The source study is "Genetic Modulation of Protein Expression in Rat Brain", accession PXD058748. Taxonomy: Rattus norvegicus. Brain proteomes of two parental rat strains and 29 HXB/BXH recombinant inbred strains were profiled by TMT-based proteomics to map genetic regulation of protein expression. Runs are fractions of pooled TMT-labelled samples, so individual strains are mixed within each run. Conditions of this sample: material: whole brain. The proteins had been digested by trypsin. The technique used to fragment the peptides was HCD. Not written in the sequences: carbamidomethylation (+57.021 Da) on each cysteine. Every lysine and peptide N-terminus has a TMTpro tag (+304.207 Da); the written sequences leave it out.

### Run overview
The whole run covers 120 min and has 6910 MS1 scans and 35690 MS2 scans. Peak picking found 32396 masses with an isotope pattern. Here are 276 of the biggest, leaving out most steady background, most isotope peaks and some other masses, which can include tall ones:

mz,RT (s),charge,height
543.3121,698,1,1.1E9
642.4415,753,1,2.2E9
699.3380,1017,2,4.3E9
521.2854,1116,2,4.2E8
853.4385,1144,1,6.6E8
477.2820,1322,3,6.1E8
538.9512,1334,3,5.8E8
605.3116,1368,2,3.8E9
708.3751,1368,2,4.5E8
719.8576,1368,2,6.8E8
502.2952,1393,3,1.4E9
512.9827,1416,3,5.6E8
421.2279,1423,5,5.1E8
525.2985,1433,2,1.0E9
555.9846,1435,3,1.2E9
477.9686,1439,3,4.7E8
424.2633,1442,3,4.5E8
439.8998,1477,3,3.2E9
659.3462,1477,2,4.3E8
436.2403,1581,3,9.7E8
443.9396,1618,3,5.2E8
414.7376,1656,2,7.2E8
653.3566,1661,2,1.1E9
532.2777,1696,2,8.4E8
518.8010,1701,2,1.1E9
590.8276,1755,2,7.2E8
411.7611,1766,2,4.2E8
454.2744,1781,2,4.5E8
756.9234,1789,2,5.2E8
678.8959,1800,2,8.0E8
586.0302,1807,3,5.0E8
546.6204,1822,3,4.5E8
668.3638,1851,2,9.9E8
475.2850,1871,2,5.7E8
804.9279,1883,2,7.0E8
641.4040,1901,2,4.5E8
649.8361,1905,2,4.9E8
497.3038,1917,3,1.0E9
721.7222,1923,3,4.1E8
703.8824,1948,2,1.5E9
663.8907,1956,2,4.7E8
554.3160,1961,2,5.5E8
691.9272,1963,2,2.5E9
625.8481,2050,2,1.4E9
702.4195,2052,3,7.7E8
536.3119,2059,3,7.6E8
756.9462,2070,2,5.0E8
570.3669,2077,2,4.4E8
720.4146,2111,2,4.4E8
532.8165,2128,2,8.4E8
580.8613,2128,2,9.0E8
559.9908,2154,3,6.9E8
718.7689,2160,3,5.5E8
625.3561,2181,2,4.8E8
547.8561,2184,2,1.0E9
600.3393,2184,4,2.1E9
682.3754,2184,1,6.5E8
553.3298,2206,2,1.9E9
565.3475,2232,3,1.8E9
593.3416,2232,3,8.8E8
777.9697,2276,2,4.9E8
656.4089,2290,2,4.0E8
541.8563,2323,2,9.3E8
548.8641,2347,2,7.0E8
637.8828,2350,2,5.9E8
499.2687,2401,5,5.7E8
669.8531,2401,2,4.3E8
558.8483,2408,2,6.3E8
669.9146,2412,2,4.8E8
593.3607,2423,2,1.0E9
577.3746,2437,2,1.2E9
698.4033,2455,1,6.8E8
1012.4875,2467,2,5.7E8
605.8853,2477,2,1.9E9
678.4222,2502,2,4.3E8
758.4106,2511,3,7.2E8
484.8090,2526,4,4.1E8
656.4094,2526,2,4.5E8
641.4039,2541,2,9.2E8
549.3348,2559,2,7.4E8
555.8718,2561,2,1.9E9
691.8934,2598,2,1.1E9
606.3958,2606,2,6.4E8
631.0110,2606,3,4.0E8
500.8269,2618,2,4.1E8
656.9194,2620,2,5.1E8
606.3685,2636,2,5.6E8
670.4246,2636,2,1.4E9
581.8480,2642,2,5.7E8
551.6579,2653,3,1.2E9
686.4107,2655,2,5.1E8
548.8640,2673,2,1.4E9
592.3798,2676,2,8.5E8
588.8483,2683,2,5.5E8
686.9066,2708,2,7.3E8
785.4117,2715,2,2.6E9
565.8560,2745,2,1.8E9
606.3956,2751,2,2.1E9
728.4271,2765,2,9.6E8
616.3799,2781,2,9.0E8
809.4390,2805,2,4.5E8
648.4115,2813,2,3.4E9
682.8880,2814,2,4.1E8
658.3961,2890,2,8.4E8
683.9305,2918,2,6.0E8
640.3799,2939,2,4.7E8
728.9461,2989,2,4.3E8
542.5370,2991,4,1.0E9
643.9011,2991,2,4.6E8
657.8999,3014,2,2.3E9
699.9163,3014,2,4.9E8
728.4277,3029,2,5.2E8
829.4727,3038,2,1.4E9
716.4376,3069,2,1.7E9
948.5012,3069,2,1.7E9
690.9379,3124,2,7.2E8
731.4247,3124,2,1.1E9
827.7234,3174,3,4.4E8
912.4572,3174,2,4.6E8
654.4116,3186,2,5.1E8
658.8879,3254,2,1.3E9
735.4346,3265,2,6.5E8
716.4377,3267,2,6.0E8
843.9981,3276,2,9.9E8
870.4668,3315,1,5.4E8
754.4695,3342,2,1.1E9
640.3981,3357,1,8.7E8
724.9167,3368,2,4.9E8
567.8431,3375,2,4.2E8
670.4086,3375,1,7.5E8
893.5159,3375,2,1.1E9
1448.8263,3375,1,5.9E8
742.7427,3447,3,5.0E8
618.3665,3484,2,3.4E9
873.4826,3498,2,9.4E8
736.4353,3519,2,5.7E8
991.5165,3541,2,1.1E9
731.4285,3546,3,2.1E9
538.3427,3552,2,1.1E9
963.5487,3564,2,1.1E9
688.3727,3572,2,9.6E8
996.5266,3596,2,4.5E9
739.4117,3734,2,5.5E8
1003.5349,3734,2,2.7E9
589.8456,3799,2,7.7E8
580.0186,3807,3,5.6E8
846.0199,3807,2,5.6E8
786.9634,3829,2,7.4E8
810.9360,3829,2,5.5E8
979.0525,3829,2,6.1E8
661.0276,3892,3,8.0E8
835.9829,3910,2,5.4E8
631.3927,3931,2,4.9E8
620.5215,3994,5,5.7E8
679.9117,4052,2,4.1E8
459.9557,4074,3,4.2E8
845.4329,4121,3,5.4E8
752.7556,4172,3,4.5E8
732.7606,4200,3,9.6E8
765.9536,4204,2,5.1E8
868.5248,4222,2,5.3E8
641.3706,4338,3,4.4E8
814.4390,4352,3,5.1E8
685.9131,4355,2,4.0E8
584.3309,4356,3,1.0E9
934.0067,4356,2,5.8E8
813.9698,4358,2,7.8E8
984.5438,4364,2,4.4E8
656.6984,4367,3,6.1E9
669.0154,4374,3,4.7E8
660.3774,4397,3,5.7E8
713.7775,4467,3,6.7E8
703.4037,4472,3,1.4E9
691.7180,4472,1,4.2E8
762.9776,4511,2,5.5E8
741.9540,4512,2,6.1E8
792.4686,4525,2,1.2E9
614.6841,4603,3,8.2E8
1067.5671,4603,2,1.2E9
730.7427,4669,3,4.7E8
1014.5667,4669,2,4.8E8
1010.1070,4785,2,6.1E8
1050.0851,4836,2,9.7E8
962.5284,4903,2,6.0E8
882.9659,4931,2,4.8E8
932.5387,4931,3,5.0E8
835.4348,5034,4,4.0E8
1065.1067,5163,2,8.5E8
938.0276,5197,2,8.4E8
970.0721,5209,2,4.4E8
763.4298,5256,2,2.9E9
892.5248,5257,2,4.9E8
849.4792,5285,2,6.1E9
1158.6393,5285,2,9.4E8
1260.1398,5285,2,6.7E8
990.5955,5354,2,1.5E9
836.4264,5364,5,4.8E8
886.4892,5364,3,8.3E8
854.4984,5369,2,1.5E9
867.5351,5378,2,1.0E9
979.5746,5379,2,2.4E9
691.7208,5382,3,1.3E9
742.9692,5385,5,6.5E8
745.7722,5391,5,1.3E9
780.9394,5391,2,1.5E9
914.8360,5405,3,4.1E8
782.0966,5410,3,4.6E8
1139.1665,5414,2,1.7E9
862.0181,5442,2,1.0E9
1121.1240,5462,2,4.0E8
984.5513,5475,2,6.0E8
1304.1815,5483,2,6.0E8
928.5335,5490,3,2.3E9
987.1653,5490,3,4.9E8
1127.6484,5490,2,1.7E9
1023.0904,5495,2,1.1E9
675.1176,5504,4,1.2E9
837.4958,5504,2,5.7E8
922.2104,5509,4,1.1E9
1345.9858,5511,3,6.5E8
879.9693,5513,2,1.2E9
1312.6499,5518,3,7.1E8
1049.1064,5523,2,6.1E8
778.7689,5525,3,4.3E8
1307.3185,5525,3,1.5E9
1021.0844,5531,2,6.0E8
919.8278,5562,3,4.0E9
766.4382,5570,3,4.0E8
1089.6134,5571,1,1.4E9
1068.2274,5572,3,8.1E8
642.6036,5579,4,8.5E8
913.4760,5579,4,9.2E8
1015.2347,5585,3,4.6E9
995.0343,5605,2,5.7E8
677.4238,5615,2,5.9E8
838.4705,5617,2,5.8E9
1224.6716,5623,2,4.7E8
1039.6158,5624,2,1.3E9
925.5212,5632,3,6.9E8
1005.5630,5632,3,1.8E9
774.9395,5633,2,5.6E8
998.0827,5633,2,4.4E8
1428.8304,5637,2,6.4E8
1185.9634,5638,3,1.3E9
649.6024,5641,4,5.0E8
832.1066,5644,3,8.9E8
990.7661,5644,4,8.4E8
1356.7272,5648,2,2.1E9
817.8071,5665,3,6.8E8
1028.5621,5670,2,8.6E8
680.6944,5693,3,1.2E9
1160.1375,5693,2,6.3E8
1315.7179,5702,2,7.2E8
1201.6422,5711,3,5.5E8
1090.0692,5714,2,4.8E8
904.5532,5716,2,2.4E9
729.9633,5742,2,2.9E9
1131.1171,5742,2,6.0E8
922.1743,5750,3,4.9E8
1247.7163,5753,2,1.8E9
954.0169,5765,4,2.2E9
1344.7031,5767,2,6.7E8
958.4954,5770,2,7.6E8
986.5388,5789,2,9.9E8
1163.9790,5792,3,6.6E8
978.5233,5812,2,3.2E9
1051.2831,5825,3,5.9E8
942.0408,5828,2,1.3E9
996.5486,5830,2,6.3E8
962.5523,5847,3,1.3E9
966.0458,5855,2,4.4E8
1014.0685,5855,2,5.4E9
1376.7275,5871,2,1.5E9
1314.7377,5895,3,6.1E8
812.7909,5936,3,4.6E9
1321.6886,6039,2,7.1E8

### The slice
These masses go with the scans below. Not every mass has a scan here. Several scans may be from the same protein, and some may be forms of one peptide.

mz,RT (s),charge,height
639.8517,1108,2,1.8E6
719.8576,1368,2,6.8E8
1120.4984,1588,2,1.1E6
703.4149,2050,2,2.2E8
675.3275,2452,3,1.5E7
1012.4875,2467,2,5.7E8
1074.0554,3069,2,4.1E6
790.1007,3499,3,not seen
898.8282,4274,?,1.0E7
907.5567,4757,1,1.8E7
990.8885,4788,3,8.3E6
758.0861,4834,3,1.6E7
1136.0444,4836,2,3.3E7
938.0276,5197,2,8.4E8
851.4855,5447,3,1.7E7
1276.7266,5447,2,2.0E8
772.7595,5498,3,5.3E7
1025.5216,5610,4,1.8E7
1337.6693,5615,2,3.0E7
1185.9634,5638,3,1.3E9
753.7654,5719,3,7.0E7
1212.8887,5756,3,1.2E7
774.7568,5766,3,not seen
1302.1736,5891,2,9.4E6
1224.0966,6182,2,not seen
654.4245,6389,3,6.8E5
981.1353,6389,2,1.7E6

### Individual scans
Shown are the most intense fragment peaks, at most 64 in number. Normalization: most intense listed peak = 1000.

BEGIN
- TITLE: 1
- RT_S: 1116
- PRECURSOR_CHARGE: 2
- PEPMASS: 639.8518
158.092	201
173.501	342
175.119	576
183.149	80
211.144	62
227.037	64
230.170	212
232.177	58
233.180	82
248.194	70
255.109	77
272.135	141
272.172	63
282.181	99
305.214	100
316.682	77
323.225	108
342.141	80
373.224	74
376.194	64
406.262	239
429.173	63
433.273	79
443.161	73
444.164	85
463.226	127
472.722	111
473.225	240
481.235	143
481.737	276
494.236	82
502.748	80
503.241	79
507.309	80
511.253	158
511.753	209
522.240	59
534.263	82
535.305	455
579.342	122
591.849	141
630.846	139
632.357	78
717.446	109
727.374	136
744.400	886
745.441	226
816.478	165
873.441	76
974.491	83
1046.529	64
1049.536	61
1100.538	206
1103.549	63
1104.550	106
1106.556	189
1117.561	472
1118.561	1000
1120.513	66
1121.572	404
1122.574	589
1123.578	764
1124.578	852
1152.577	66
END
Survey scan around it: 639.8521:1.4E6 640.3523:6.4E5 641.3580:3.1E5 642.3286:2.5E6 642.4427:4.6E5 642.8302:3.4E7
Sequence: TEPLASSNR (very strong, 99%)
From: Fibronectin type III domain containing 3a (Fndc3a, A0A8I6AXU9)
Explained peaks: 744.400 (y7) | 175.119 (y1) | 535.305 (b2) | 406.262 (b1) | 745.441 (b4) | 158.092 (y1-NH3) | 816.478 (b5) | 272.135 (y2-NH3) | 630.846 (precursor-H2O 2+) | 727.374 (y7-NH3) | 463.226 (y4) | 717.446 (a4) | 305.214 (tag ion) | 282.181 (PLA internal) | 534.263 (y5) | 507.309 (a2) | 632.357 (b3) | 873.441 (y8) | 376.194 (y3)

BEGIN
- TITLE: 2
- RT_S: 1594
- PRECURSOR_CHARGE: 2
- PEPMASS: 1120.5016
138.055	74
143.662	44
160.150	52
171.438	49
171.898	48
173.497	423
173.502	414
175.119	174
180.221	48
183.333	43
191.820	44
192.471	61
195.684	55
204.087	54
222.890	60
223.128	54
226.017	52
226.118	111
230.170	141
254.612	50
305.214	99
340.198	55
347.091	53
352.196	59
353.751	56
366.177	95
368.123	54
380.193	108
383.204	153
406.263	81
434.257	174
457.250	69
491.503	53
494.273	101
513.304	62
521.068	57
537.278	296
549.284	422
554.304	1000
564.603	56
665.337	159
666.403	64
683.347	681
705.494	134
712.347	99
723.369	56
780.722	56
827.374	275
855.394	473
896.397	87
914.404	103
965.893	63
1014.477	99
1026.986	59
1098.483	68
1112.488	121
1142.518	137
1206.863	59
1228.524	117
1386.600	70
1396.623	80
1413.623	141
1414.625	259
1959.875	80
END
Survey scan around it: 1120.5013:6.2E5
Sequence: EDYDSVEQDGDEPGPQR (very strong, 99%)
From: RNA-binding protein 8A (Rbm8a, Q27W01)
Explained peaks: 554.304 (y5) | 683.347 (y6) | 855.394 (y8) | 549.284 (b2) | 537.278 (y5-NH3) | 827.374 (b4) | 434.257 (b1) | 175.119 (y1) | 665.337 (y6-H2O) | 383.204 (y3-NH3) | 1413.623 (y13) | 1142.518 (b7) | 226.118 (PQ internal) | 380.193 (PGPQ internal) | 914.404 (b5) | 305.214 (tag ion) | 712.347 (b3) | 896.397 (b5-H2O) | 406.263 (a1) | 457.250 (y4) | 1098.483 (y10)

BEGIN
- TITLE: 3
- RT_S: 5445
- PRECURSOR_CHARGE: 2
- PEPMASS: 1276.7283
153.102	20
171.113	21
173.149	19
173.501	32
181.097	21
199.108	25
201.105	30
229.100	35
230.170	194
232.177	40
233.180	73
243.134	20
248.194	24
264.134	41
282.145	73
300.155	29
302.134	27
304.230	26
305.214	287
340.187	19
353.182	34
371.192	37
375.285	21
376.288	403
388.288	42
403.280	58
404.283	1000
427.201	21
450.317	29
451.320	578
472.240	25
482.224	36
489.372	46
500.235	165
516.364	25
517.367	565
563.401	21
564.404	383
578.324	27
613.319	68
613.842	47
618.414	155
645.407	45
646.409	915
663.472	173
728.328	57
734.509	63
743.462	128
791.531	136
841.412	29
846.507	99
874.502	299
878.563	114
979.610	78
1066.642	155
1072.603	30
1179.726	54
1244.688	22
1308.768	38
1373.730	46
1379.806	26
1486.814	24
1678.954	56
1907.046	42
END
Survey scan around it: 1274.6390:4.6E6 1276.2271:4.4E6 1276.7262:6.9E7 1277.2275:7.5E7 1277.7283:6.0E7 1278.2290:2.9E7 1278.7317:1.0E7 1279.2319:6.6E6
Sequence: VLEPMPTTAEISTSGAVLK (very strong, 99%)
From: Contactin-1 (Cntn1, Q63198)
Explained peaks: 404.283 (b1) | 646.409 (b3) | 451.320 (y1) | 517.367 (b2) | 376.288 (a1) | 564.404 (y2) | 874.502 (b5) | 305.214 (tag ion) | 663.472 (y3) | 500.235 (PTTAE internal) | 618.414 (a3) | 1066.642 (y8) | 791.531 (y5) | 743.462 (b4) | 878.563 (y6) | 846.507 (a5) | 979.610 (y7) | 282.145 (PTT-H2O internal) | 613.319 (PTTAEI internal) | 734.509 (y4) | 1678.954 (y14) | 1179.726 (y9) | 489.372 (a2) | 1373.730 (b10) | 1907.046 (y16) | 1308.768 (y10) | 371.192 (PTTA internal) | 229.100 (PM internal) | 201.105 (PM-CO internal) | 1072.603 (b7) | 300.155 (PTT internal) | 302.134 (TAE internal) | 1379.806 (y11) | 199.108 (PT internal) | 1486.814 (b11) | 1244.688 (b9) | 427.201 (PMPT internal) | 171.113 (AV internal) | 181.097 (PT-H2O internal) | 243.134 (LE internal) | 340.187 (LEP internal)

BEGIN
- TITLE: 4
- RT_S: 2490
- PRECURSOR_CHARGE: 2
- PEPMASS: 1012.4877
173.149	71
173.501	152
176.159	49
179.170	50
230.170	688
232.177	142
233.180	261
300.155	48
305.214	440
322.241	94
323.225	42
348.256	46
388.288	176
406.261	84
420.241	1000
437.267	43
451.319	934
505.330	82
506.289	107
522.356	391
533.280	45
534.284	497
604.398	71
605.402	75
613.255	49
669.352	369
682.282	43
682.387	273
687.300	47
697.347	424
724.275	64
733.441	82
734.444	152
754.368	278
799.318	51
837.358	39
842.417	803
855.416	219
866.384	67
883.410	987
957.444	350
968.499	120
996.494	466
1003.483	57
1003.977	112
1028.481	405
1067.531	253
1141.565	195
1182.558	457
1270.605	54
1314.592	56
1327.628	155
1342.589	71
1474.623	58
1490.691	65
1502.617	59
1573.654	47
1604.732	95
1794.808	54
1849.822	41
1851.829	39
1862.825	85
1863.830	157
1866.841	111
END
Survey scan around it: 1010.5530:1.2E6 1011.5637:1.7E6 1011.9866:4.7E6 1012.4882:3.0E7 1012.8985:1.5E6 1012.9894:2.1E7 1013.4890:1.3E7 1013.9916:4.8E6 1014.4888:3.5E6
Sequence: DNYGELADCCAK (very strong, 99%)
From: Albumin (Alb, P02770)
Explained peaks: 420.241 (b1) | 883.410 (b5) | 451.319 (y1) | 842.417 (y4) | 534.284 (b2) | 996.494 (b6) | 1182.558 (b8) | 305.214 (tag ion) | 697.347 (b3) | 1028.481 (y6) | 522.356 (y2) | 669.352 (a3) | 957.444 (y5) | 754.368 (b4) | 682.387 (y3) | 1067.531 (b7) | 855.416 (a5) | 1141.565 (y7) | 1327.628 (y9) | 968.499 (a6) | 1003.977 (precursor-NH3 2+) | 506.289 (a2) | 1604.732 (y11) | 505.330 (y2-NH3) | 1342.589 (b9) | 866.384 (b5-NH3) | 1490.691 (y10) | 1502.617 (b10) | 1474.623 (a10) | 1003.483 (precursor-H2O 2+) | 1314.592 (a9) | 1270.605 (y8) | 300.155 (GEL internal) | 1573.654 (b11)

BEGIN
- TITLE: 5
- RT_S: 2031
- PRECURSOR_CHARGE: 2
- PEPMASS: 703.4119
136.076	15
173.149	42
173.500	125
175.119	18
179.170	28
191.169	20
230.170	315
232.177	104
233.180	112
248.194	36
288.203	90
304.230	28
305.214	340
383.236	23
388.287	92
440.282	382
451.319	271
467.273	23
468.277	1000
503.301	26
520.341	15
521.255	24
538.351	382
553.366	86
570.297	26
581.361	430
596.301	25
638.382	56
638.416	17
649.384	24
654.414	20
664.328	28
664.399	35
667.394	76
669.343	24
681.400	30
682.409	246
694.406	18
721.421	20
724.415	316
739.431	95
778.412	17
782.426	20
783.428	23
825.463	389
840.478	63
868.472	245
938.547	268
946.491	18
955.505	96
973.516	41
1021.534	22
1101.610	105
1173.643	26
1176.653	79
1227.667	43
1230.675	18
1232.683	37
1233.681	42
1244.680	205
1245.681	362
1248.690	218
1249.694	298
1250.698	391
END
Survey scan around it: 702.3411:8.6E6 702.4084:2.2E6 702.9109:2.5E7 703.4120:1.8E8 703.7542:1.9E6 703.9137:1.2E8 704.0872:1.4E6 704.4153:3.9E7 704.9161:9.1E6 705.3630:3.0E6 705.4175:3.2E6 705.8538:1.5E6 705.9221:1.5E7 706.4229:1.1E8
Sequence: no reliable match

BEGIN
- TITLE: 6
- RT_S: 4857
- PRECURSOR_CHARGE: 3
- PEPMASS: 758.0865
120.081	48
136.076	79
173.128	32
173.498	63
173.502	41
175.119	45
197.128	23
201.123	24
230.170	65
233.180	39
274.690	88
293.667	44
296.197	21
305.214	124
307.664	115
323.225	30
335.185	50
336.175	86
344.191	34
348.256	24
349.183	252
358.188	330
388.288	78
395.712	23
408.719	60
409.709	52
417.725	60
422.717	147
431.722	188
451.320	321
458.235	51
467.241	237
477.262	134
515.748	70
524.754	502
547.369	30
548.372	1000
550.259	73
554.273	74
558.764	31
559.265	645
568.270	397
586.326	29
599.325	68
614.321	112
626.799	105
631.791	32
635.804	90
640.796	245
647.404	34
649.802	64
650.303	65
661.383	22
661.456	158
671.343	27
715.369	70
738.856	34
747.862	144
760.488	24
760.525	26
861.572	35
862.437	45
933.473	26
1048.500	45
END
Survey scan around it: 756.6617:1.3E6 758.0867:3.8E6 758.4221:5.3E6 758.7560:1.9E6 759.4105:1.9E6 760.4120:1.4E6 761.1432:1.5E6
Sequence: GDHTFADSYITVLPK (very strong, 99%)
From: Phosphatidylinositol transfer protein, membrane-associated 2 (Pitpnm2, A0A8I6AUE0)
Explained peaks: 548.372 (y2) | 559.265 (b8-H2O 2+) | 524.754 (b7 2+) | 568.270 (b8 2+) | 358.188 (b4 2+) | 451.320 (y1) | 349.183 (b4-H2O 2+) | 640.796 (b9-H2O 2+) | 467.241 (b6 2+) | 431.722 (b5 2+) | 661.456 (y3) | 422.717 (b5-H2O 2+) | 747.862 (b11-H2O 2+) | 477.262 (b2) | 305.214 (tag ion) | 307.664 (b3 2+) | 614.321 (b3) | 274.690 (y2 2+) | 136.076 (imm(Y)) | 515.748 (b7-H2O 2+) | 715.369 (b4) | 650.303 (b9 2+ isotope) | 649.802 (b9 2+) | 458.235 (b6-H2O 2+) | 120.081 (imm(F)) | 1048.500 (b7) | 862.437 (b5) | 861.572 (y5) | 173.128 (TV-CO internal) | 586.326 (a3) | 760.525 (y4) | 933.473 (b6) | 201.123 (TV internal) | 661.383 (y9-H2O 2+)

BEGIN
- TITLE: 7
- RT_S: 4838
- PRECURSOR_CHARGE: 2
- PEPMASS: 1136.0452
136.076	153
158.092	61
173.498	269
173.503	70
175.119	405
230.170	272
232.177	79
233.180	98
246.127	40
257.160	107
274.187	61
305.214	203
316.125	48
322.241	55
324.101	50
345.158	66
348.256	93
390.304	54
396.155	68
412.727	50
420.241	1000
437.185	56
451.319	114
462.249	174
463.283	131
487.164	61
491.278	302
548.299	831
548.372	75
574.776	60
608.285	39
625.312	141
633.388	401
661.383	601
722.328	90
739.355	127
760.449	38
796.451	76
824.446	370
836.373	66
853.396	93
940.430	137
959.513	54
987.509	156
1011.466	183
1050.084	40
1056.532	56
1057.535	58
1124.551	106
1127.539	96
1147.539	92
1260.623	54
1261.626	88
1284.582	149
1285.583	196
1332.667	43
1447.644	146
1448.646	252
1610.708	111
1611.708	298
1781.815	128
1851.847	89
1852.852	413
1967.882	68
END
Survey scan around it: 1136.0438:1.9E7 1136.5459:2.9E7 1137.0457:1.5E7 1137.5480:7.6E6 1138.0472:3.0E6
Sequence: DAGIYYCLASNNYGMVR (very strong, 99%)
From: Contactin-1 (Cntn1, Q63198)
Explained peaks: 420.241 (b1) | 548.299 (b3) | 661.383 (b4) | 175.119 (y1) | 633.388 (a4) | 824.446 (b5) | 491.278 (b2) | 1448.646 (y12 isotope) | 305.214 (tag ion) | 1285.583 (y11 isotope) | 1011.466 (y9) | 462.249 (y4) | 987.509 (b6) | 136.076 (imm(Y)) | 1284.582 (y11) | 1447.644 (y12) | 625.312 (y5) | 940.430 (y8) | 463.283 (a2) | 739.355 (y6) | 1610.708 (y13) | 257.160 (y2-NH3) | 1124.551 (y10) | 1127.539 (precursor-NH3 2+) | 853.396 (y7) | 1147.539 (b7) | 722.328 (y6-NH3) | 1851.847 (y16) | 796.451 (a5) | 345.158 (CLA internal) | 836.373 (y7-NH3) | 274.187 (y2) | 158.092 (y1-NH3) | 487.164 (YYC internal) | 437.185 (YCL internal) | 1260.623 (b8) | 959.513 (a6) | 324.101 (YC internal) | 316.125 (SNN internal) | 608.285 (y5-NH3)

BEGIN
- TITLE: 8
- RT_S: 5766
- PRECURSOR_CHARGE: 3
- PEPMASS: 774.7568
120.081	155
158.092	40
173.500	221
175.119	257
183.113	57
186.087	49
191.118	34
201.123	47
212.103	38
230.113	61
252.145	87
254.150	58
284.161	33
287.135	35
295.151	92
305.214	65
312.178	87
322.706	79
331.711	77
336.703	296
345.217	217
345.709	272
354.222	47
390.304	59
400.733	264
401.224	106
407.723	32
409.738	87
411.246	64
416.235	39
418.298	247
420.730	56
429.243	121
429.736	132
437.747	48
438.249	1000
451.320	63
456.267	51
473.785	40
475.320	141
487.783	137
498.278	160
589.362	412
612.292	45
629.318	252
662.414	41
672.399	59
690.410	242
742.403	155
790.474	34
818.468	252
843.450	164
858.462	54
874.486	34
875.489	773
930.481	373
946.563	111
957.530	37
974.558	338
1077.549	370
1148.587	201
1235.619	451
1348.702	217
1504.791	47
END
Sequence: LGNTQGVISAFSTIMSVHR (very strong, 99%)
From: ATP synthase peripheral stalk subunit OSCP, mitochondrial (Atp5po, Q06647)
Explained peaks: 875.489 (b6) | 1235.619 (y11) | 589.362 (b3) | 930.481 (y8) | 1077.549 (y9) | 974.558 (b7) | 175.119 (y1) | 629.318 (y5) | 818.468 (b5) | 418.298 (b1) | 690.410 (b4) | 1348.702 (y12) | 1148.587 (y10) | 843.450 (y7) | 498.278 (y4) | 120.081 (imm(F)) | 742.403 (y6) | 475.320 (b2) | 946.563 (a7) | 295.151 (y2-NH3) | 312.178 (y2) | 305.214 (tag ion) | 411.246 (y3) | 230.113 (TQ internal) | 672.399 (b4-H2O) | 390.304 (a1) | 183.113 (IS-H2O internal) | 858.462 (b6-NH3) | 186.087 (QG internal) | 1504.791 (y14) | 201.123 (IS internal) | 612.292 (y5-NH3) | 662.414 (a4) | 158.092 (y1-NH3) | 212.103 (TQ-H2O internal) | 957.530 (b7-NH3) | 287.135 (TQG internal) | 790.474 (a5)

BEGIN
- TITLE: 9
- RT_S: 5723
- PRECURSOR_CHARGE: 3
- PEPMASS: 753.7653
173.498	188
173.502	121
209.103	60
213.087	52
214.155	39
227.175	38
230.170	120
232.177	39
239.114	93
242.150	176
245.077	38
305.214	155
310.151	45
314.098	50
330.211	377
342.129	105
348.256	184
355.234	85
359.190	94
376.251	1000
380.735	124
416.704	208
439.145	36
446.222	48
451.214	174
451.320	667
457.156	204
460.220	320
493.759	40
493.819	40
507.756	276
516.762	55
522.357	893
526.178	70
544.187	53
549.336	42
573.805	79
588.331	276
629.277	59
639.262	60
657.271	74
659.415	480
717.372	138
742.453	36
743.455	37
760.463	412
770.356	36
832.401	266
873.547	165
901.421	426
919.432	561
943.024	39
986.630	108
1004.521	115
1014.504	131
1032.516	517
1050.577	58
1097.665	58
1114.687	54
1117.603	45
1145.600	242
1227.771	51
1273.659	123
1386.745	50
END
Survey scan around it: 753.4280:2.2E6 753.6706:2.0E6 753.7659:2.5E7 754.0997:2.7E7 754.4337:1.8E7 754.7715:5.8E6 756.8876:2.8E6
Sequence: APDEDSLIQLLTHAK (very strong, 99%)
From: Peptidyl-tRNA hydrolase 2, mitochondrial (Ptrh2, F6S1A7)
Explained peaks: 376.251 (b1) | 522.357 (y2) | 451.320 (y1) | 919.432 (b6) | 1032.516 (b7) | 659.415 (y3) | 901.421 (b6-H2O) | 760.463 (y4) | 330.211 (y3 2+) | 588.331 (b3) | 832.401 (b5) | 1145.600 (b8) | 457.156 (PDED internal) | 348.256 (a1) | 242.150 (IQ internal) | 873.547 (y5) | 305.214 (tag ion) | 717.372 (b4) | 1014.504 (b7-H2O) | 380.735 (y4 2+) | 1273.659 (b9) | 1004.521 (a7) | 986.630 (y6) | 342.129 (PDE internal) | 239.114 (TH internal) | 355.234 (LIQ internal) | 657.271 (PDEDSL internal) | 209.103 (HA internal) | 1097.665 (y7-NH3) | 1114.687 (y7) | 544.187 (PDEDS internal) | 213.087 (PD internal) | 1227.771 (y8) | 1386.745 (b10) | 1117.603 (a8) | 310.151 (THA internal) | 549.336 (y7-NH3 2+) | 493.819 (y6 2+) | 214.155 (IQ-CO internal) | 245.077 (DE internal) | 227.175 (LI internal) | 742.453 (y4-H2O)

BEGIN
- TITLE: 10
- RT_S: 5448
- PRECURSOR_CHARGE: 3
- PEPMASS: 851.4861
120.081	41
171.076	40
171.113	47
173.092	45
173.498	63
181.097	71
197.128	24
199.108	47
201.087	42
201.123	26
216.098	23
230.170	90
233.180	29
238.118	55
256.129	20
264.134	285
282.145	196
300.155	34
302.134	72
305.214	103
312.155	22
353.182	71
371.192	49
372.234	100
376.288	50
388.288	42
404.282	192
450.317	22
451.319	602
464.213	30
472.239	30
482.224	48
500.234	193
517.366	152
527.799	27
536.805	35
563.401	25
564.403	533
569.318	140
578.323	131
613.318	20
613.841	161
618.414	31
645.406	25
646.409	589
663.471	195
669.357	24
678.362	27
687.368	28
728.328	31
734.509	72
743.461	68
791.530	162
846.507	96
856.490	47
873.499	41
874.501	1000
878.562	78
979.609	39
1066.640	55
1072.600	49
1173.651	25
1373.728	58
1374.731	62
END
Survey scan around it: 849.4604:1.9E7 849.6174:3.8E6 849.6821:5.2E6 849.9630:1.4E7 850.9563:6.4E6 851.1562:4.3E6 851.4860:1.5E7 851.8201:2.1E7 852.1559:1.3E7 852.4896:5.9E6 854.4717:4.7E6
Same neutral mass as scan 3, in a different charge state and at about the same time. Recurring here: that scan's y1, y2, y3, y4, y5, y6, y7 and y8.
Sequence: VLEPMPTTAEISTSGAVLK (very strong, 99%)
From: Contactin-1 (Cntn1, Q63198)
Explained peaks: 874.501 (b5) | 451.319 (y1) | 646.409 (b3) | 564.403 (y2) | 282.145 (PTT-H2O internal) | 663.471 (y3) | 500.234 (PTTAE internal) | 404.282 (b1) | 791.530 (y5) | 517.366 (b2) | 305.214 (tag ion) | 846.507 (a5) | 878.562 (y6) | 302.134 (TAE internal) | 734.509 (y4) | 181.097 (PT-H2O internal) | 743.461 (b4) | 1374.731 (b10 isotope) | 1373.728 (b10) | 1066.640 (y8) | 376.288 (a1) | 371.192 (PTTA internal) | 1072.600 (b7) | 171.113 (AV internal) | 856.490 (b5-H2O) | 199.108 (PT internal) | 173.092 (TA internal) | 201.087 (AE internal) | 979.609 (y7) | 300.155 (PTT internal) | 618.414 (a3) | 201.123 (IS internal) | 1173.651 (b8) | 216.098 (SGA internal) | 613.318 (PTTAEI internal)

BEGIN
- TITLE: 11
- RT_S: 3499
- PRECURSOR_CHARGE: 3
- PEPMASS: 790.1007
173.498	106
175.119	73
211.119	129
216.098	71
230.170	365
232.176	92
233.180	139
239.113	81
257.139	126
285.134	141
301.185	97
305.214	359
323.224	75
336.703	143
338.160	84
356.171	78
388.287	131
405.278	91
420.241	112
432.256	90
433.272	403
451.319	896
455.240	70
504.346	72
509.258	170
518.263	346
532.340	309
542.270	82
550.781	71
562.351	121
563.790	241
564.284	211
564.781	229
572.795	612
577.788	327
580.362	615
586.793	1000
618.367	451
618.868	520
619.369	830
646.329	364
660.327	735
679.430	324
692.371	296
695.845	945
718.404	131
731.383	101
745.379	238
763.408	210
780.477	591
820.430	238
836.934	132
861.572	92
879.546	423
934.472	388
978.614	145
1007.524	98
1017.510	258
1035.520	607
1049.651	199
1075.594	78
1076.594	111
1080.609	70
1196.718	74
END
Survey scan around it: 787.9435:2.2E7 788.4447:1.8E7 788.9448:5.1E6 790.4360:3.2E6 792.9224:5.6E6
Sequence: QVCAGNTHFAVVTVEK (very strong, 99%)
From: Serine/threonine-protein kinase Nek9 (Nek9, A0A8I6AQL7)
Explained peaks: 586.793 (b8 2+) | 695.845 (b10 2+) | 451.319 (y1) | 660.327 (b9 2+) | 580.362 (y2) | 1035.520 (b7) | 780.477 (y4) | 879.546 (y5) | 433.272 (b1) | 934.472 (b6) | 305.214 (tag ion) | 577.788 (b8-H2O 2+) | 679.430 (y3) | 532.340 (b2) | 692.371 (b3) | 1017.510 (b7-H2O) | 820.430 (b5) | 745.379 (b11 2+) | 763.408 (b4) | 1049.651 (y7) | 978.614 (y6) | 285.134 (HF internal) | 211.119 (TH-CO internal) | 257.139 (HF-CO internal) | 562.351 (y2-H2O) | 1007.524 (a7) | 405.278 (a1) | 239.113 (TH internal) | 356.171 (HFA internal) | 1196.718 (y8) | 504.346 (a2) | 216.098 (NT internal) | 455.240 (HFAV internal)

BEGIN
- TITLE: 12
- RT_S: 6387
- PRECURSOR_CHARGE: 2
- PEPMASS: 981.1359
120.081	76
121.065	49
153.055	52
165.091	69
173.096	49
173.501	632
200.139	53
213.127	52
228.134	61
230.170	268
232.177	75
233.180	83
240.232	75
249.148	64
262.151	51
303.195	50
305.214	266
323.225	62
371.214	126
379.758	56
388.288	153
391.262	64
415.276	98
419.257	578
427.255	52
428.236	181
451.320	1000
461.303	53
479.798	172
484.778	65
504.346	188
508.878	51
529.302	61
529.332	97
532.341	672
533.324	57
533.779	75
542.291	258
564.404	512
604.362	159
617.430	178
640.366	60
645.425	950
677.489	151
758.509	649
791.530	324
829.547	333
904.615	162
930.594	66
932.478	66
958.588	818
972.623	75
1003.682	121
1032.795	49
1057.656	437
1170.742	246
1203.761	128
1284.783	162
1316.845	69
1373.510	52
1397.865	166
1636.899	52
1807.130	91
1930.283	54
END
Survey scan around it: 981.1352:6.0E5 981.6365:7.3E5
Sequence: NLLLAEVINIIK (very strong, 99%)
From: 4-aminobutyrate aminotransferase, mitochondrial (Abat, P50554)
Explained peaks: 451.320 (y1) | 645.425 (b3) | 958.588 (b6) | 532.341 (b2) | 758.509 (b4) | 419.257 (b1) | 564.404 (y2) | 1057.656 (b7) | 829.547 (b5) | 791.530 (y4) | 305.214 (tag ion) | 1170.742 (b8) | 504.346 (a2) | 617.430 (a3) | 1397.865 (b10) | 904.615 (y5) | 1284.783 (b9) | 677.489 (y3) | 1203.761 (y8) | 1003.682 (y6) | 972.623 (precursor-NH3 2+) | 1316.845 (y9) | 930.594 (a6) | 391.262 (a1) | 228.134 (IN internal) | 200.139 (IN-CO internal) | 427.255 (LLAE internal)

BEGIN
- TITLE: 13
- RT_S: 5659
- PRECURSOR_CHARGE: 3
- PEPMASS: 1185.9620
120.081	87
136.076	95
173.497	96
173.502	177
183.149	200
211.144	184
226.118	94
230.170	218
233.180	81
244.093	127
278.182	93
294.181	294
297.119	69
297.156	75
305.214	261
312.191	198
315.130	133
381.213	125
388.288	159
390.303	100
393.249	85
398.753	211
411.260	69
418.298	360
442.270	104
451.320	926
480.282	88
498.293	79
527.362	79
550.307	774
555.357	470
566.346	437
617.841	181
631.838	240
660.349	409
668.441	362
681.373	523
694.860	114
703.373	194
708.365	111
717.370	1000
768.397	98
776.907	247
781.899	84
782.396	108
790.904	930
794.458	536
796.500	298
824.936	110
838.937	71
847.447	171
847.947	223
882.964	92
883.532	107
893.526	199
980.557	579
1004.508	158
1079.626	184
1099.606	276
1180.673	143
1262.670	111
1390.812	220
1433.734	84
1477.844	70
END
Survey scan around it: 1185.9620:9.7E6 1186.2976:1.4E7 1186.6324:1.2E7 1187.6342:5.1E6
Sequence: LHLQSTDYGNFLANEASPLTVSVIDDK (very strong, 99%)
From: ATPase H+ transporting V0 subunit D1 (Atp6v0d1, F7FFW7)
Explained peaks: 717.370 (b10 2+) | 790.904 (b11 2+) | 451.320 (y1) | 550.307 (b7 2+) | 980.557 (y6) | 794.458 (y4) | 681.373 (y3) | 555.357 (b2) | 566.346 (y2) | 660.349 (b9 2+) | 668.441 (b3) | 418.298 (b1) | 796.500 (b4) | 294.181 (PLT-H2O internal) | 1099.606 (b7) | 305.214 (tag ion) | 631.838 (b8 2+) | 847.947 (b12 2+ isotope) | 1390.812 (y10) | 398.753 (b4 2+) | 183.149 (PL-CO internal) | 893.526 (y5) | 312.191 (PLT internal) | 211.144 (PL internal) | 1079.626 (y7) | 847.447 (b12 2+) | 1004.508 (b15 2+) | 1180.673 (y8) | 315.130 (ANE internal) | 244.093 (NE internal) | 708.365 (b10-H2O 2+) | 1262.670 (b8) | 782.396 (b11-NH3 2+) | 883.532 (b5) | 442.270 (b5 2+) | 390.303 (a1) | 136.076 (imm(Y)) | 278.182 (b2 2+) | 882.964 (b13 2+) | 120.081 (imm(F)) | 1433.734 (b10) | 781.899 (b11-H2O 2+) | 527.362 (a2) | 498.293 (PLTVS internal) | 838.937 (b12-NH3 2+) | 1477.844 (y11) | 297.119 (ANE-H2O internal) | 411.260 (PLTV internal)

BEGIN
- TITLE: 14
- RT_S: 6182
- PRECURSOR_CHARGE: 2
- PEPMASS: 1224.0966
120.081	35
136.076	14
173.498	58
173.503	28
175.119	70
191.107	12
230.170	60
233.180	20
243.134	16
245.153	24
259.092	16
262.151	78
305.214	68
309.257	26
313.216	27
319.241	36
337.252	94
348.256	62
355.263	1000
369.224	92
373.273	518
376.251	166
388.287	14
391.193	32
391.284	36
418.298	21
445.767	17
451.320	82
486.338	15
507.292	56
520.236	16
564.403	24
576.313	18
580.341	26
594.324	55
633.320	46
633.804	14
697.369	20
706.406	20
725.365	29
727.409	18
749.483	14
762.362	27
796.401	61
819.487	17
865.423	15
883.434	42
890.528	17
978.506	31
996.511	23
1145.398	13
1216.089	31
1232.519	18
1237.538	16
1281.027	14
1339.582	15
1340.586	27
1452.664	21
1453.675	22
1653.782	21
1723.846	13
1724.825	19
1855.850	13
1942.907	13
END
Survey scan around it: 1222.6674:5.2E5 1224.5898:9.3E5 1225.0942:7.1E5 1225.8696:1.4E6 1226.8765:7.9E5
Sequence: AMSMASILTNTMEELEESR (very strong, 99%)
From: Sodium channel protein type 2 subunit alpha (Scn2a, P04775)
Explained peaks: 376.251 (b1) | 262.151 (y2) | 175.119 (y1) | 305.214 (tag ion) | 348.256 (a1) | 796.401 (b5) | 507.292 (b2) | 594.324 (b3) | 633.320 (y5) | 883.434 (b6) | 391.193 (y3) | 978.506 (b7-H2O) | 725.365 (b4) | 762.362 (y6) | 996.511 (b7) | 697.369 (a4) | 576.313 (b3-H2O) | 520.236 (y4) | 1237.538 (y10) | 865.423 (b6-H2O)

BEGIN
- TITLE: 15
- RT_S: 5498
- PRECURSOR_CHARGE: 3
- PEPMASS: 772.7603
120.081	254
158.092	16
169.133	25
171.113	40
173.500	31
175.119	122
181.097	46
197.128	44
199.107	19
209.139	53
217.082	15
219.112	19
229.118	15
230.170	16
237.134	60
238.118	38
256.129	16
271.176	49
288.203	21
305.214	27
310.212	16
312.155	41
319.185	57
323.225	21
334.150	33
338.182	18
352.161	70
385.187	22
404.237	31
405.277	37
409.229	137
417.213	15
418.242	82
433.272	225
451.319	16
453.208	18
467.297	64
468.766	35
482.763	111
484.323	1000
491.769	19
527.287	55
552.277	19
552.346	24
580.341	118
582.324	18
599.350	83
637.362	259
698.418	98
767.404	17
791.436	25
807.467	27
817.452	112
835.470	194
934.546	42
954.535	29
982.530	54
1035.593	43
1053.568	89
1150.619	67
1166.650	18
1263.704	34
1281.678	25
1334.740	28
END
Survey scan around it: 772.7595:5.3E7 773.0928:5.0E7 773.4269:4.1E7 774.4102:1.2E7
Sequence: QFGPTFALDTVHVDPVIR (very strong, 99%)
From: NLR family member X1 (Nlrx1, Q5FVQ8)
Explained peaks: 484.323 (y4) | 637.362 (b3) | 120.081 (imm(F)) | 433.272 (b1) | 835.470 (b5) | 175.119 (y1) | 580.341 (b2) | 817.452 (b5-H2O) | 698.418 (y6) | 1053.568 (b7) | 599.350 (y5) | 418.242 (y7 2+) | 352.161 (HVD internal) | 1150.619 (y10) | 467.297 (y4-NH3) | 237.134 (VH internal) | 982.530 (b6) | 209.139 (VH-CO internal) | 271.176 (y2-NH3) | 181.097 (PT-H2O internal) | 197.128 (PV internal) | 1035.593 (y9) | 934.546 (y8) | 312.155 (VDP internal) | 171.113 (PT-CO internal) | 238.118 (GPT-H2O internal) | 405.277 (a1) | 1263.704 (y11) | 954.535 (a6) | 1334.740 (y12) | 305.214 (tag ion) | 807.467 (a5) | 169.133 (PV-CO internal) | 1281.678 (b9) | 552.346 (a2) | 288.203 (y2) | 199.107 (PT internal) | 219.112 (FA internal) | 1166.650 (b8) | 453.208 (DTVH internal) | 582.324 (y5-NH3) | 338.182 (TVH internal) | 256.129 (GPT internal) | 158.092 (y1-NH3) | 310.212 (PVI internal) | 229.118 (LD internal) | 217.082 (DT internal) | 417.213 (PTFA internal)

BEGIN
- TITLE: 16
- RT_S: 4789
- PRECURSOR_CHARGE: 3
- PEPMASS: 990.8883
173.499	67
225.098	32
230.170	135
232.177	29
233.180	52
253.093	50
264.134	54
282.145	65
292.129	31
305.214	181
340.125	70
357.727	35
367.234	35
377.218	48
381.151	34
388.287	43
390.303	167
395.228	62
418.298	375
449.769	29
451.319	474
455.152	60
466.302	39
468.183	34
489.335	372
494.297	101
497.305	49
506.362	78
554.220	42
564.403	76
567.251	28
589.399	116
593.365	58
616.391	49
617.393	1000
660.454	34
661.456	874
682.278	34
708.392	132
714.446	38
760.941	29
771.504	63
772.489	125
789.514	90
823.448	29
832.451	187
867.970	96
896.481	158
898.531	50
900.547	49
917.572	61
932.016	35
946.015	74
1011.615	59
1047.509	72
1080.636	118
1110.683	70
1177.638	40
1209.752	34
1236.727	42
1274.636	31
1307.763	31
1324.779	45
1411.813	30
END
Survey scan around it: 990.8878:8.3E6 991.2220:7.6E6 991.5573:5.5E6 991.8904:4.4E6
Sequence: LAQPPSLVVDSHDAGVYQQPLK (very strong, 99%)
From: RBR-type E3 ubiquitin transferase (Rnf31, E9PU29)
Explained peaks: 617.393 (b3) | 661.456 (y3) | 451.319 (y1) | 418.298 (b1) | 489.335 (b2) | 832.451 (b13 2+) | 305.214 (tag ion) | 390.303 (a1) | 896.481 (b15 2+) | 772.489 (y4-NH3) | 1080.636 (y6) | 589.399 (a3) | 494.297 (PPSLV internal) | 867.970 (b14 2+) | 789.514 (y4) | 564.403 (y2) | 946.015 (b16 2+) | 340.125 (DSH internal) | 1110.683 (b8) | 282.145 (PPS internal) | 771.504 (y4-H2O) | 395.228 (PPSL internal) | 917.572 (y5) | 455.152 (DSHD internal) | 1011.615 (b7) | 593.365 (PPSLVV internal) | 264.134 (YQ-CO internal) | 253.093 (HD internal) | 898.531 (b6) | 900.547 (y5-NH3) | 1324.779 (b10) | 1236.727 (y8) | 1177.638 (y19 2+) | 714.446 (b4) | 381.151 (HDAG internal) | 1209.752 (b9) | 225.098 (SH internal) | 1307.763 (y9) | 292.129 (YQ internal) | 1411.813 (b11) | 823.448 (b13-H2O 2+)

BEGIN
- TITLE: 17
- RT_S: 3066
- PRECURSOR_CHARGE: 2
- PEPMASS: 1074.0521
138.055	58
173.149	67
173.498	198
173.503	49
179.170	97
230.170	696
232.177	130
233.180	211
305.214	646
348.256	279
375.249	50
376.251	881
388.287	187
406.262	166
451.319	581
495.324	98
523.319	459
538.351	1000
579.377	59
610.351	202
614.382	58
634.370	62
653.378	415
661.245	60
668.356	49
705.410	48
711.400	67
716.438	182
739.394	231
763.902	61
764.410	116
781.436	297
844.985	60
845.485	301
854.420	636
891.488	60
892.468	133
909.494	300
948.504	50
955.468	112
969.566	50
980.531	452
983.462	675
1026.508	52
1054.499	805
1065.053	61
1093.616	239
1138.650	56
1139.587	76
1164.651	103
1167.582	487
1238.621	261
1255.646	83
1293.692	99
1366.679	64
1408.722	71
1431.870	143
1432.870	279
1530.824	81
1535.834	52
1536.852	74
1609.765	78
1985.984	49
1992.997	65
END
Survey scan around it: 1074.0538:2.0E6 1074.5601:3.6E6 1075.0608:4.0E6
Sequence: AFSEDEALAQQDSK (strong, 90%)
From: Rho GTPase-activating protein 39 (Arhgap39, A6HSD4)
Explained peaks: 538.351 (y2) | 376.251 (b1) | 1054.499 (b7) | 983.462 (b6) | 305.214 (tag ion) | 854.420 (b5) | 451.319 (y1) | 1167.582 (b8) | 523.319 (b2) | 980.531 (y6) | 653.378 (y3) | 909.494 (y5) | 781.436 (y4) | 348.256 (a1) | 1238.621 (b9) | 1093.616 (y7) | 739.394 (b4) | 610.351 (b3) | 892.468 (y5-NH3) | 764.410 (y4-NH3) | 955.468 (a6) | 1164.651 (y8) | 1293.692 (y9) | 495.324 (a2) | 1609.765 (b12) | 1139.587 (a8) | 1408.722 (y10) | 711.400 (a4) | 1366.679 (b10) | 1065.053 (precursor-H2O 2+) | 891.488 (y5-H2O) | 1026.508 (a7)

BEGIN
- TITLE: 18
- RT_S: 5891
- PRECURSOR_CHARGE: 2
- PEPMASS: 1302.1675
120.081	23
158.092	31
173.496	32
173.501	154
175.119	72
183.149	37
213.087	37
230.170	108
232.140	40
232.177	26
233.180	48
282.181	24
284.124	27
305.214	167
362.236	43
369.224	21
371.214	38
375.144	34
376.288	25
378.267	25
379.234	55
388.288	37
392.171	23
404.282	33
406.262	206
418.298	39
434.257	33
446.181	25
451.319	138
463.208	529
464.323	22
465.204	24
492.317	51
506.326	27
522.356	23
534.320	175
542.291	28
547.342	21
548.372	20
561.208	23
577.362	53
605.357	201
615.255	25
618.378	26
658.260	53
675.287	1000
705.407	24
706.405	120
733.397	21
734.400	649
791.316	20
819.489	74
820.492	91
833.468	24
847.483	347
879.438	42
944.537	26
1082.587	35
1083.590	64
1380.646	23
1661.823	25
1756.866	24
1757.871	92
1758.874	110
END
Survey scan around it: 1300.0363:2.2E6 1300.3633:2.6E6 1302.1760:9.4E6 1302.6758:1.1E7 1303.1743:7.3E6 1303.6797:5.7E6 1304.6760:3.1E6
Sequence: TQAELPPLALSQLFDPDACGR (strong, 90%)
From: NLR family member X1 (Nlrx1, Q5FVQ8)
Explained peaks: 675.287 (y6) | 734.400 (b4) | 463.208 (y4) | 847.483 (b5) | 406.262 (b1) | 605.357 (b3) | 534.320 (b2) | 305.214 (tag ion) | 706.405 (a4) | 819.489 (a5) | 175.119 (y1) | 379.234 (PPLA internal) | 577.362 (a3) | 658.260 (y6-NH3) | 492.317 (PPLAL internal) | 232.140 (y2) | 213.087 (DP internal) | 375.144 (y3-NH3) | 158.092 (y1-NH3) | 284.124 (PDA internal) | 506.326 (a2) | 944.537 (b6) | 378.267 (a1) | 446.181 (y4-NH3) | 1756.866 (y16) | 282.181 (PLA internal) | 120.081 (imm(F)) | 392.171 (y3) | 561.208 (y5-NH3)

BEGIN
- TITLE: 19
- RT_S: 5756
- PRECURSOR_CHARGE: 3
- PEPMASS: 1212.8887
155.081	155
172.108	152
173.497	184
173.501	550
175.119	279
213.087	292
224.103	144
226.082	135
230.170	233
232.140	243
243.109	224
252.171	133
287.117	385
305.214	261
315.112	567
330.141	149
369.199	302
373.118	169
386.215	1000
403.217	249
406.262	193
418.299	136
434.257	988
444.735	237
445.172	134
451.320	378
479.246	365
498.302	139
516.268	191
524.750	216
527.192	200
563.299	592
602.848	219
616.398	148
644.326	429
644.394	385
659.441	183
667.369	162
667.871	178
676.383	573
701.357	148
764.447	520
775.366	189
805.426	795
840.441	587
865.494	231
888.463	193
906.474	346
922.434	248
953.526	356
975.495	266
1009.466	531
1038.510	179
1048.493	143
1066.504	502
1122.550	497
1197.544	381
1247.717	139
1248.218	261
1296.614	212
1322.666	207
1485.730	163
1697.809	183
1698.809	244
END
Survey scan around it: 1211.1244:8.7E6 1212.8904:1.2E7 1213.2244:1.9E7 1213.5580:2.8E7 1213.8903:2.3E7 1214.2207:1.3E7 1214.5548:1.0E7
Sequence: EELETCMVNQSPGCPDYSILSFMGAFHGR (very strong, 99%)
From: 4-aminobutyrate aminotransferase, mitochondrial (Abat, P50554)
Explained peaks: 434.257 (b1) | 805.426 (b4) | 563.299 (b2) | 676.383 (b3) | 315.112 (PGC internal) | 1009.466 (y9) | 1066.504 (b6) | 1122.550 (y10) | 644.326 (y6) | 1197.544 (b7) | 906.474 (b5) | 369.199 (y3) | 213.087 (PD internal) | 175.119 (y1) | 305.214 (tag ion) | 922.434 (y8) | 1698.809 (y15 isotope) | 232.140 (y2) | 243.109 (NQ internal) | 1296.614 (b8) | 1322.666 (y12) | 527.192 (PGCPD internal) | 406.262 (a1) | 888.463 (b5-H2O) | 516.268 (y4) | 775.366 (y7) | 1697.809 (y15) | 1038.510 (a6) | 373.118 (CPD internal) | 1485.730 (y13) | 155.081 (PG internal) | 330.141 (NQS internal) | 1048.493 (b6-H2O)

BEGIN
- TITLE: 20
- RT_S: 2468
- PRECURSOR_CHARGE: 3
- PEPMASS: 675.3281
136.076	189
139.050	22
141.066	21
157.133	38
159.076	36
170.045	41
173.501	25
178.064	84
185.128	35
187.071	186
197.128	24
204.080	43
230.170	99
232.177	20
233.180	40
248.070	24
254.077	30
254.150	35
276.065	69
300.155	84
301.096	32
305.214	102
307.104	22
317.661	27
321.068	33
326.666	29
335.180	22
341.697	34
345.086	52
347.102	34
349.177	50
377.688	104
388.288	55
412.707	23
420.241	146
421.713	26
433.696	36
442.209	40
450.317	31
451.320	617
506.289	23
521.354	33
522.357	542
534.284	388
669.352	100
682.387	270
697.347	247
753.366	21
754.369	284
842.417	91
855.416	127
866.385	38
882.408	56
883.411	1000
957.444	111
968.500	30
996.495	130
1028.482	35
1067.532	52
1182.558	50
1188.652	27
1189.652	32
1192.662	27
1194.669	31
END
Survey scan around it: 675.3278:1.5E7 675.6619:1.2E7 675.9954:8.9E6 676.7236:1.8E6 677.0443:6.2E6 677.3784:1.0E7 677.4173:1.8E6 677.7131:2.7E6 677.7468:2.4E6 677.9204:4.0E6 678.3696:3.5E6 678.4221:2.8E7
The same neutral mass as scan 4, at another charge and at about the same time. The peaks in common include scan 4's b7, b8, y1, y2, y3, y4, y5 and y6.
Sequence: DNYGELADCCAK (very strong, 99%)
From: Albumin (Alb, P02770)
Explained peaks: 883.411 (b5) | 451.320 (y1) | 522.357 (y2) | 534.284 (b2) | 754.369 (b4) | 682.387 (y3) | 697.347 (b3) | 136.076 (imm(Y)) | 187.071 (GE internal) | 420.241 (b1) | 996.495 (b6) | 855.416 (a5) | 957.444 (y5) | 305.214 (tag ion) | 669.352 (a3) | 842.417 (y4) | 300.155 (GEL internal) | 276.065 (DC internal) | 1067.532 (b7) | 1182.558 (b8) | 157.133 (LA-CO internal) | 866.385 (b5-NH3) | 159.076 (GE-CO internal) | 185.128 (LA internal) | 1028.482 (y6) | 341.697 (y3 2+) | 347.102 (ADC internal) | 321.068 (CC internal) | 968.500 (a6) | 421.713 (y4 2+) | 248.070 (DC-CO internal) | 506.289 (a2)

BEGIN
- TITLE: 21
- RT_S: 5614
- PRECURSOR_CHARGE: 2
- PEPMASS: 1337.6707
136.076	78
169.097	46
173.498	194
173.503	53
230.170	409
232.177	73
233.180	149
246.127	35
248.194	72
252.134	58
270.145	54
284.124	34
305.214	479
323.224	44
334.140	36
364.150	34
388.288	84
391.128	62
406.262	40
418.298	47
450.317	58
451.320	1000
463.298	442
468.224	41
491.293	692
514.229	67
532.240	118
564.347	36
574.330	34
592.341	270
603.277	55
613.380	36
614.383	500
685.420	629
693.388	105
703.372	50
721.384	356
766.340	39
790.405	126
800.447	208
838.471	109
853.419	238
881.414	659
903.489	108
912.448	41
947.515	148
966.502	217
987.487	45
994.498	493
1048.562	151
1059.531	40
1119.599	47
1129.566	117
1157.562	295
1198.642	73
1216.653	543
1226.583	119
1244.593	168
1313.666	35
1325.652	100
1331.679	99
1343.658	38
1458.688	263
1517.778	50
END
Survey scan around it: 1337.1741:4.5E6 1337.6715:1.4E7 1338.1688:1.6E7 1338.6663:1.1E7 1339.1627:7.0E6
Sequence: WTECLYSVDPATFDAYK (very strong, 99%)
From: Oxysterol-binding protein-related protein 1 (Osbpl1a, Q8K4M9)
Explained peaks: 451.320 (y1) | 491.293 (b1) | 881.414 (b4) | 685.420 (y3) | 1216.653 (y8) | 614.383 (y2) | 994.498 (b5) | 305.214 (tag ion) | 463.298 (a1) | 721.384 (b3) | 1157.562 (b6) | 592.341 (b2) | 1458.688 (b9) | 853.419 (a4) | 966.502 (a5) | 800.447 (y4) | 1244.593 (b7) | 1048.562 (y6) | 947.515 (y5) | 1226.583 (b7-H2O) | 532.240 (PATFD internal) | 1129.566 (a6) | 693.388 (a3) | 1325.652 (b8-H2O) | 1331.679 (y9) | 136.076 (imm(Y)) | 1198.642 (y8-H2O) | 391.128 (TEC internal) | 252.134 (PAT-H2O internal) | 603.277 (PATFDA internal) | 270.145 (PAT internal) | 1517.778 (y11) | 703.372 (b3-H2O) | 1119.599 (y7) | 169.097 (PA internal) | 1343.658 (b8) | 564.347 (a2) | 334.140 (FDA internal) | 1313.666 (y9-H2O) | 574.330 (b2-H2O) | 284.124 (DPA internal) | 364.150 (TFD internal)

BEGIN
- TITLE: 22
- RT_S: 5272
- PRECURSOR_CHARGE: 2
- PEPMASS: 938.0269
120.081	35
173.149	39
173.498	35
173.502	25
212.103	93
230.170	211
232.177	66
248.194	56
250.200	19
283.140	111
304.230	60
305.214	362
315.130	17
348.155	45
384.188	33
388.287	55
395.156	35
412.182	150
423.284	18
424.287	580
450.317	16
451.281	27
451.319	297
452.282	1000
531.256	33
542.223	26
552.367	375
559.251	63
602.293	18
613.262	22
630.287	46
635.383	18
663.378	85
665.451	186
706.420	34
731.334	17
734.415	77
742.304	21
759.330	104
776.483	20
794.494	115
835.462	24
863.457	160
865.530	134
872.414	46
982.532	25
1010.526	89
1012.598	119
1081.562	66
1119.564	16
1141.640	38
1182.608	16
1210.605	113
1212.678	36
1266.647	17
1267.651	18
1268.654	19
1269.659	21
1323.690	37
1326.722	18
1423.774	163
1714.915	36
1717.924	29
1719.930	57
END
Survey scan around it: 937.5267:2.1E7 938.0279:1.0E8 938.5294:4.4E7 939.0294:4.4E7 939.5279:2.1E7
Sequence: FPNAEFAEITK (very strong, 99%)
From: Albumin (Alb, P02770)
Explained peaks: 452.282 (b1) | 424.287 (a1) | 552.367 (y2) | 305.214 (tag ion) | 451.319 (y1) | 665.451 (y3) | 1423.774 (y10) | 863.457 (b5) | 412.182 (PNAE internal) | 865.530 (y5) | 1012.598 (y6) | 794.494 (y4) | 1210.605 (b8) | 283.140 (PNA internal) | 212.103 (PN internal) | 1010.526 (b6) | 663.378 (b3) | 734.415 (b4) | 1081.562 (b7) | 559.251 (PNAEF internal) | 630.287 (PNAEFA internal) | 348.155 (AEF internal) | 1141.640 (y7) | 1323.690 (b9) | 1212.678 (y8) | 120.081 (imm(F)) | 706.420 (a4) | 982.532 (a6) | 835.462 (a5) | 776.483 (y4-H2O) | 1326.722 (y9) | 635.383 (a3) | 315.130 (NAE internal) | 1182.608 (a8)

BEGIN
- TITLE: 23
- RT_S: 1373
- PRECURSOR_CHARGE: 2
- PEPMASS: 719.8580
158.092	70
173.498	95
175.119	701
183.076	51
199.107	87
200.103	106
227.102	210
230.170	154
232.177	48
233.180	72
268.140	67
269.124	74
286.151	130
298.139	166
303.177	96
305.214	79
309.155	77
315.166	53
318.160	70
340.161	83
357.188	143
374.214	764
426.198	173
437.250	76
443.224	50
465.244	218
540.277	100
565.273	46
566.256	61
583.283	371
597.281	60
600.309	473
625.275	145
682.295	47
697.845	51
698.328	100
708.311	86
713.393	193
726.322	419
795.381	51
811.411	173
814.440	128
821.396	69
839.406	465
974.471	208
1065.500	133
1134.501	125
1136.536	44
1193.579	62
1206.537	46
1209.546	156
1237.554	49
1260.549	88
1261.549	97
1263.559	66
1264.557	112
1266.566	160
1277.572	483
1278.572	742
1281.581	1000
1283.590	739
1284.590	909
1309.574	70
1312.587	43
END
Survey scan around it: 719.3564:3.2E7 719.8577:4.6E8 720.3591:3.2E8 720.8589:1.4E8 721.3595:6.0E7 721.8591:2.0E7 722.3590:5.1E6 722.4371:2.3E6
Sequence: CCTLPEAQR (very strong, 99%)
From: Albumin (Alb, P02770)
Explained peaks: 374.214 (y3) | 175.119 (y1) | 600.309 (y5) | 839.406 (b4) | 726.322 (b3) | 583.283 (y5-NH3) | 465.244 (b1) | 227.102 (PE internal) | 974.471 (y8) | 713.393 (y6) | 811.411 (a4) | 426.198 (PEAQ internal) | 298.139 (PEA internal) | 625.275 (b2) | 357.188 (y3-NH3) | 1065.500 (b6) | 286.151 (y2-NH3) | 814.440 (y7) | 200.103 (AQ internal) | 698.328 (a3) | 303.177 (y2) | 199.107 (PE-CO internal) | 708.311 (b3-H2O) | 305.214 (tag ion) | 437.250 (a1) | 158.092 (y1-NH3) | 821.396 (b4-H2O) | 597.281 (a2) | 1136.536 (b7)

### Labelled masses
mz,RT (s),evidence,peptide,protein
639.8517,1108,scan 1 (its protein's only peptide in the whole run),TEPLASSNR,Fndc3a (rests on one peptide)
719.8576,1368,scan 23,CCTLPEAQR,Alb
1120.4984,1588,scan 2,EDYDSVEQDGDEPGPQR,Rbm8a
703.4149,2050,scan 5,unlabelled,-
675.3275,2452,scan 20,DNYGELADCCAK,Alb
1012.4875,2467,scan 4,DNYGELADCCAK,Alb
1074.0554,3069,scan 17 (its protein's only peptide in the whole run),AFSEDEALAQQDSK,Arhgap39 (rests on one peptide)
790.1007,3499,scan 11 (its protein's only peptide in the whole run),QVCAGNTHFAVVTVEK,Nek9 (rests on one peptide)
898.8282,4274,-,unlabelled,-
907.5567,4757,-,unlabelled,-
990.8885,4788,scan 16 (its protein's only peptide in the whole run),LAQPPSLVVDSHDAGVYQQPLK,Rnf31 (rests on one peptide)
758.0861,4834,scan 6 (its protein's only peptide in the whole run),GDHTFADSYITVLPK,Pitpnm2 (rests on one peptide)
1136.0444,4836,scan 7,DAGIYYCLASNNYGMVR,Cntn1
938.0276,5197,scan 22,FPNAEFAEITK,Alb
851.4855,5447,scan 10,VLEPMPTTAEISTSGAVLK,Cntn1
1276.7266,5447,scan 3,VLEPMPTTAEISTSGAVLK,Cntn1
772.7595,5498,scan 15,QFGPTFALDTVHVDPVIR,Nlrx1
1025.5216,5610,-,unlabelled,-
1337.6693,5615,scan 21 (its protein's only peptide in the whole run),WTECLYSVDPATFDAYK,Osbpl1a (rests on one peptide)
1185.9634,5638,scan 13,LHLQSTDYGNFLANEASPLTVSVIDDK,Atp6v0d1
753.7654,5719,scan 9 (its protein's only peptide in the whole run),APDEDSLIQLLTHAK,Ptrh2 (rests on one peptide)
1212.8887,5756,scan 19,EELETCMVNQSPGCPDYSILSFMGAFHGR,Abat
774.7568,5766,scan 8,LGNTQGVISAFSTIMSVHR,Atp5po
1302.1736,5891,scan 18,TQAELPPLALSQLFDPDACGR,Nlrx1
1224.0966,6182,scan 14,AMSMASILTNTMEELEESR,Scn2a
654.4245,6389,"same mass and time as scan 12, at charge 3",NLLLAEVINIIK,Abat
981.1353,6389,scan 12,NLLLAEVINIIK,Abat

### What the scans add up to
- Scans 3, 7 and 10: 2 peptides of Contactin-1 (Cntn1, Q63198). These scans cover residues 108-124 and 278-296 of its 1021 residues.
- Scans 4, 20, 22 and 23: 3 peptides of Albumin (Alb, P02770). These scans cover residues 106-117, 247-257 and 461-469 of its 608 residues.
- Scans 12 and 19: 2 peptides of 4-aminobutyrate aminotransferase, mitochondrial (Abat, P50554). These scans cover residues 192-220 and 389-400 of its 500 residues.
- Scans 15 and 18: 2 peptides of NLR family member X1 (Nlrx1, Q5FVQ8). These scans cover residues 97-114 and 135-155 of its 973 residues.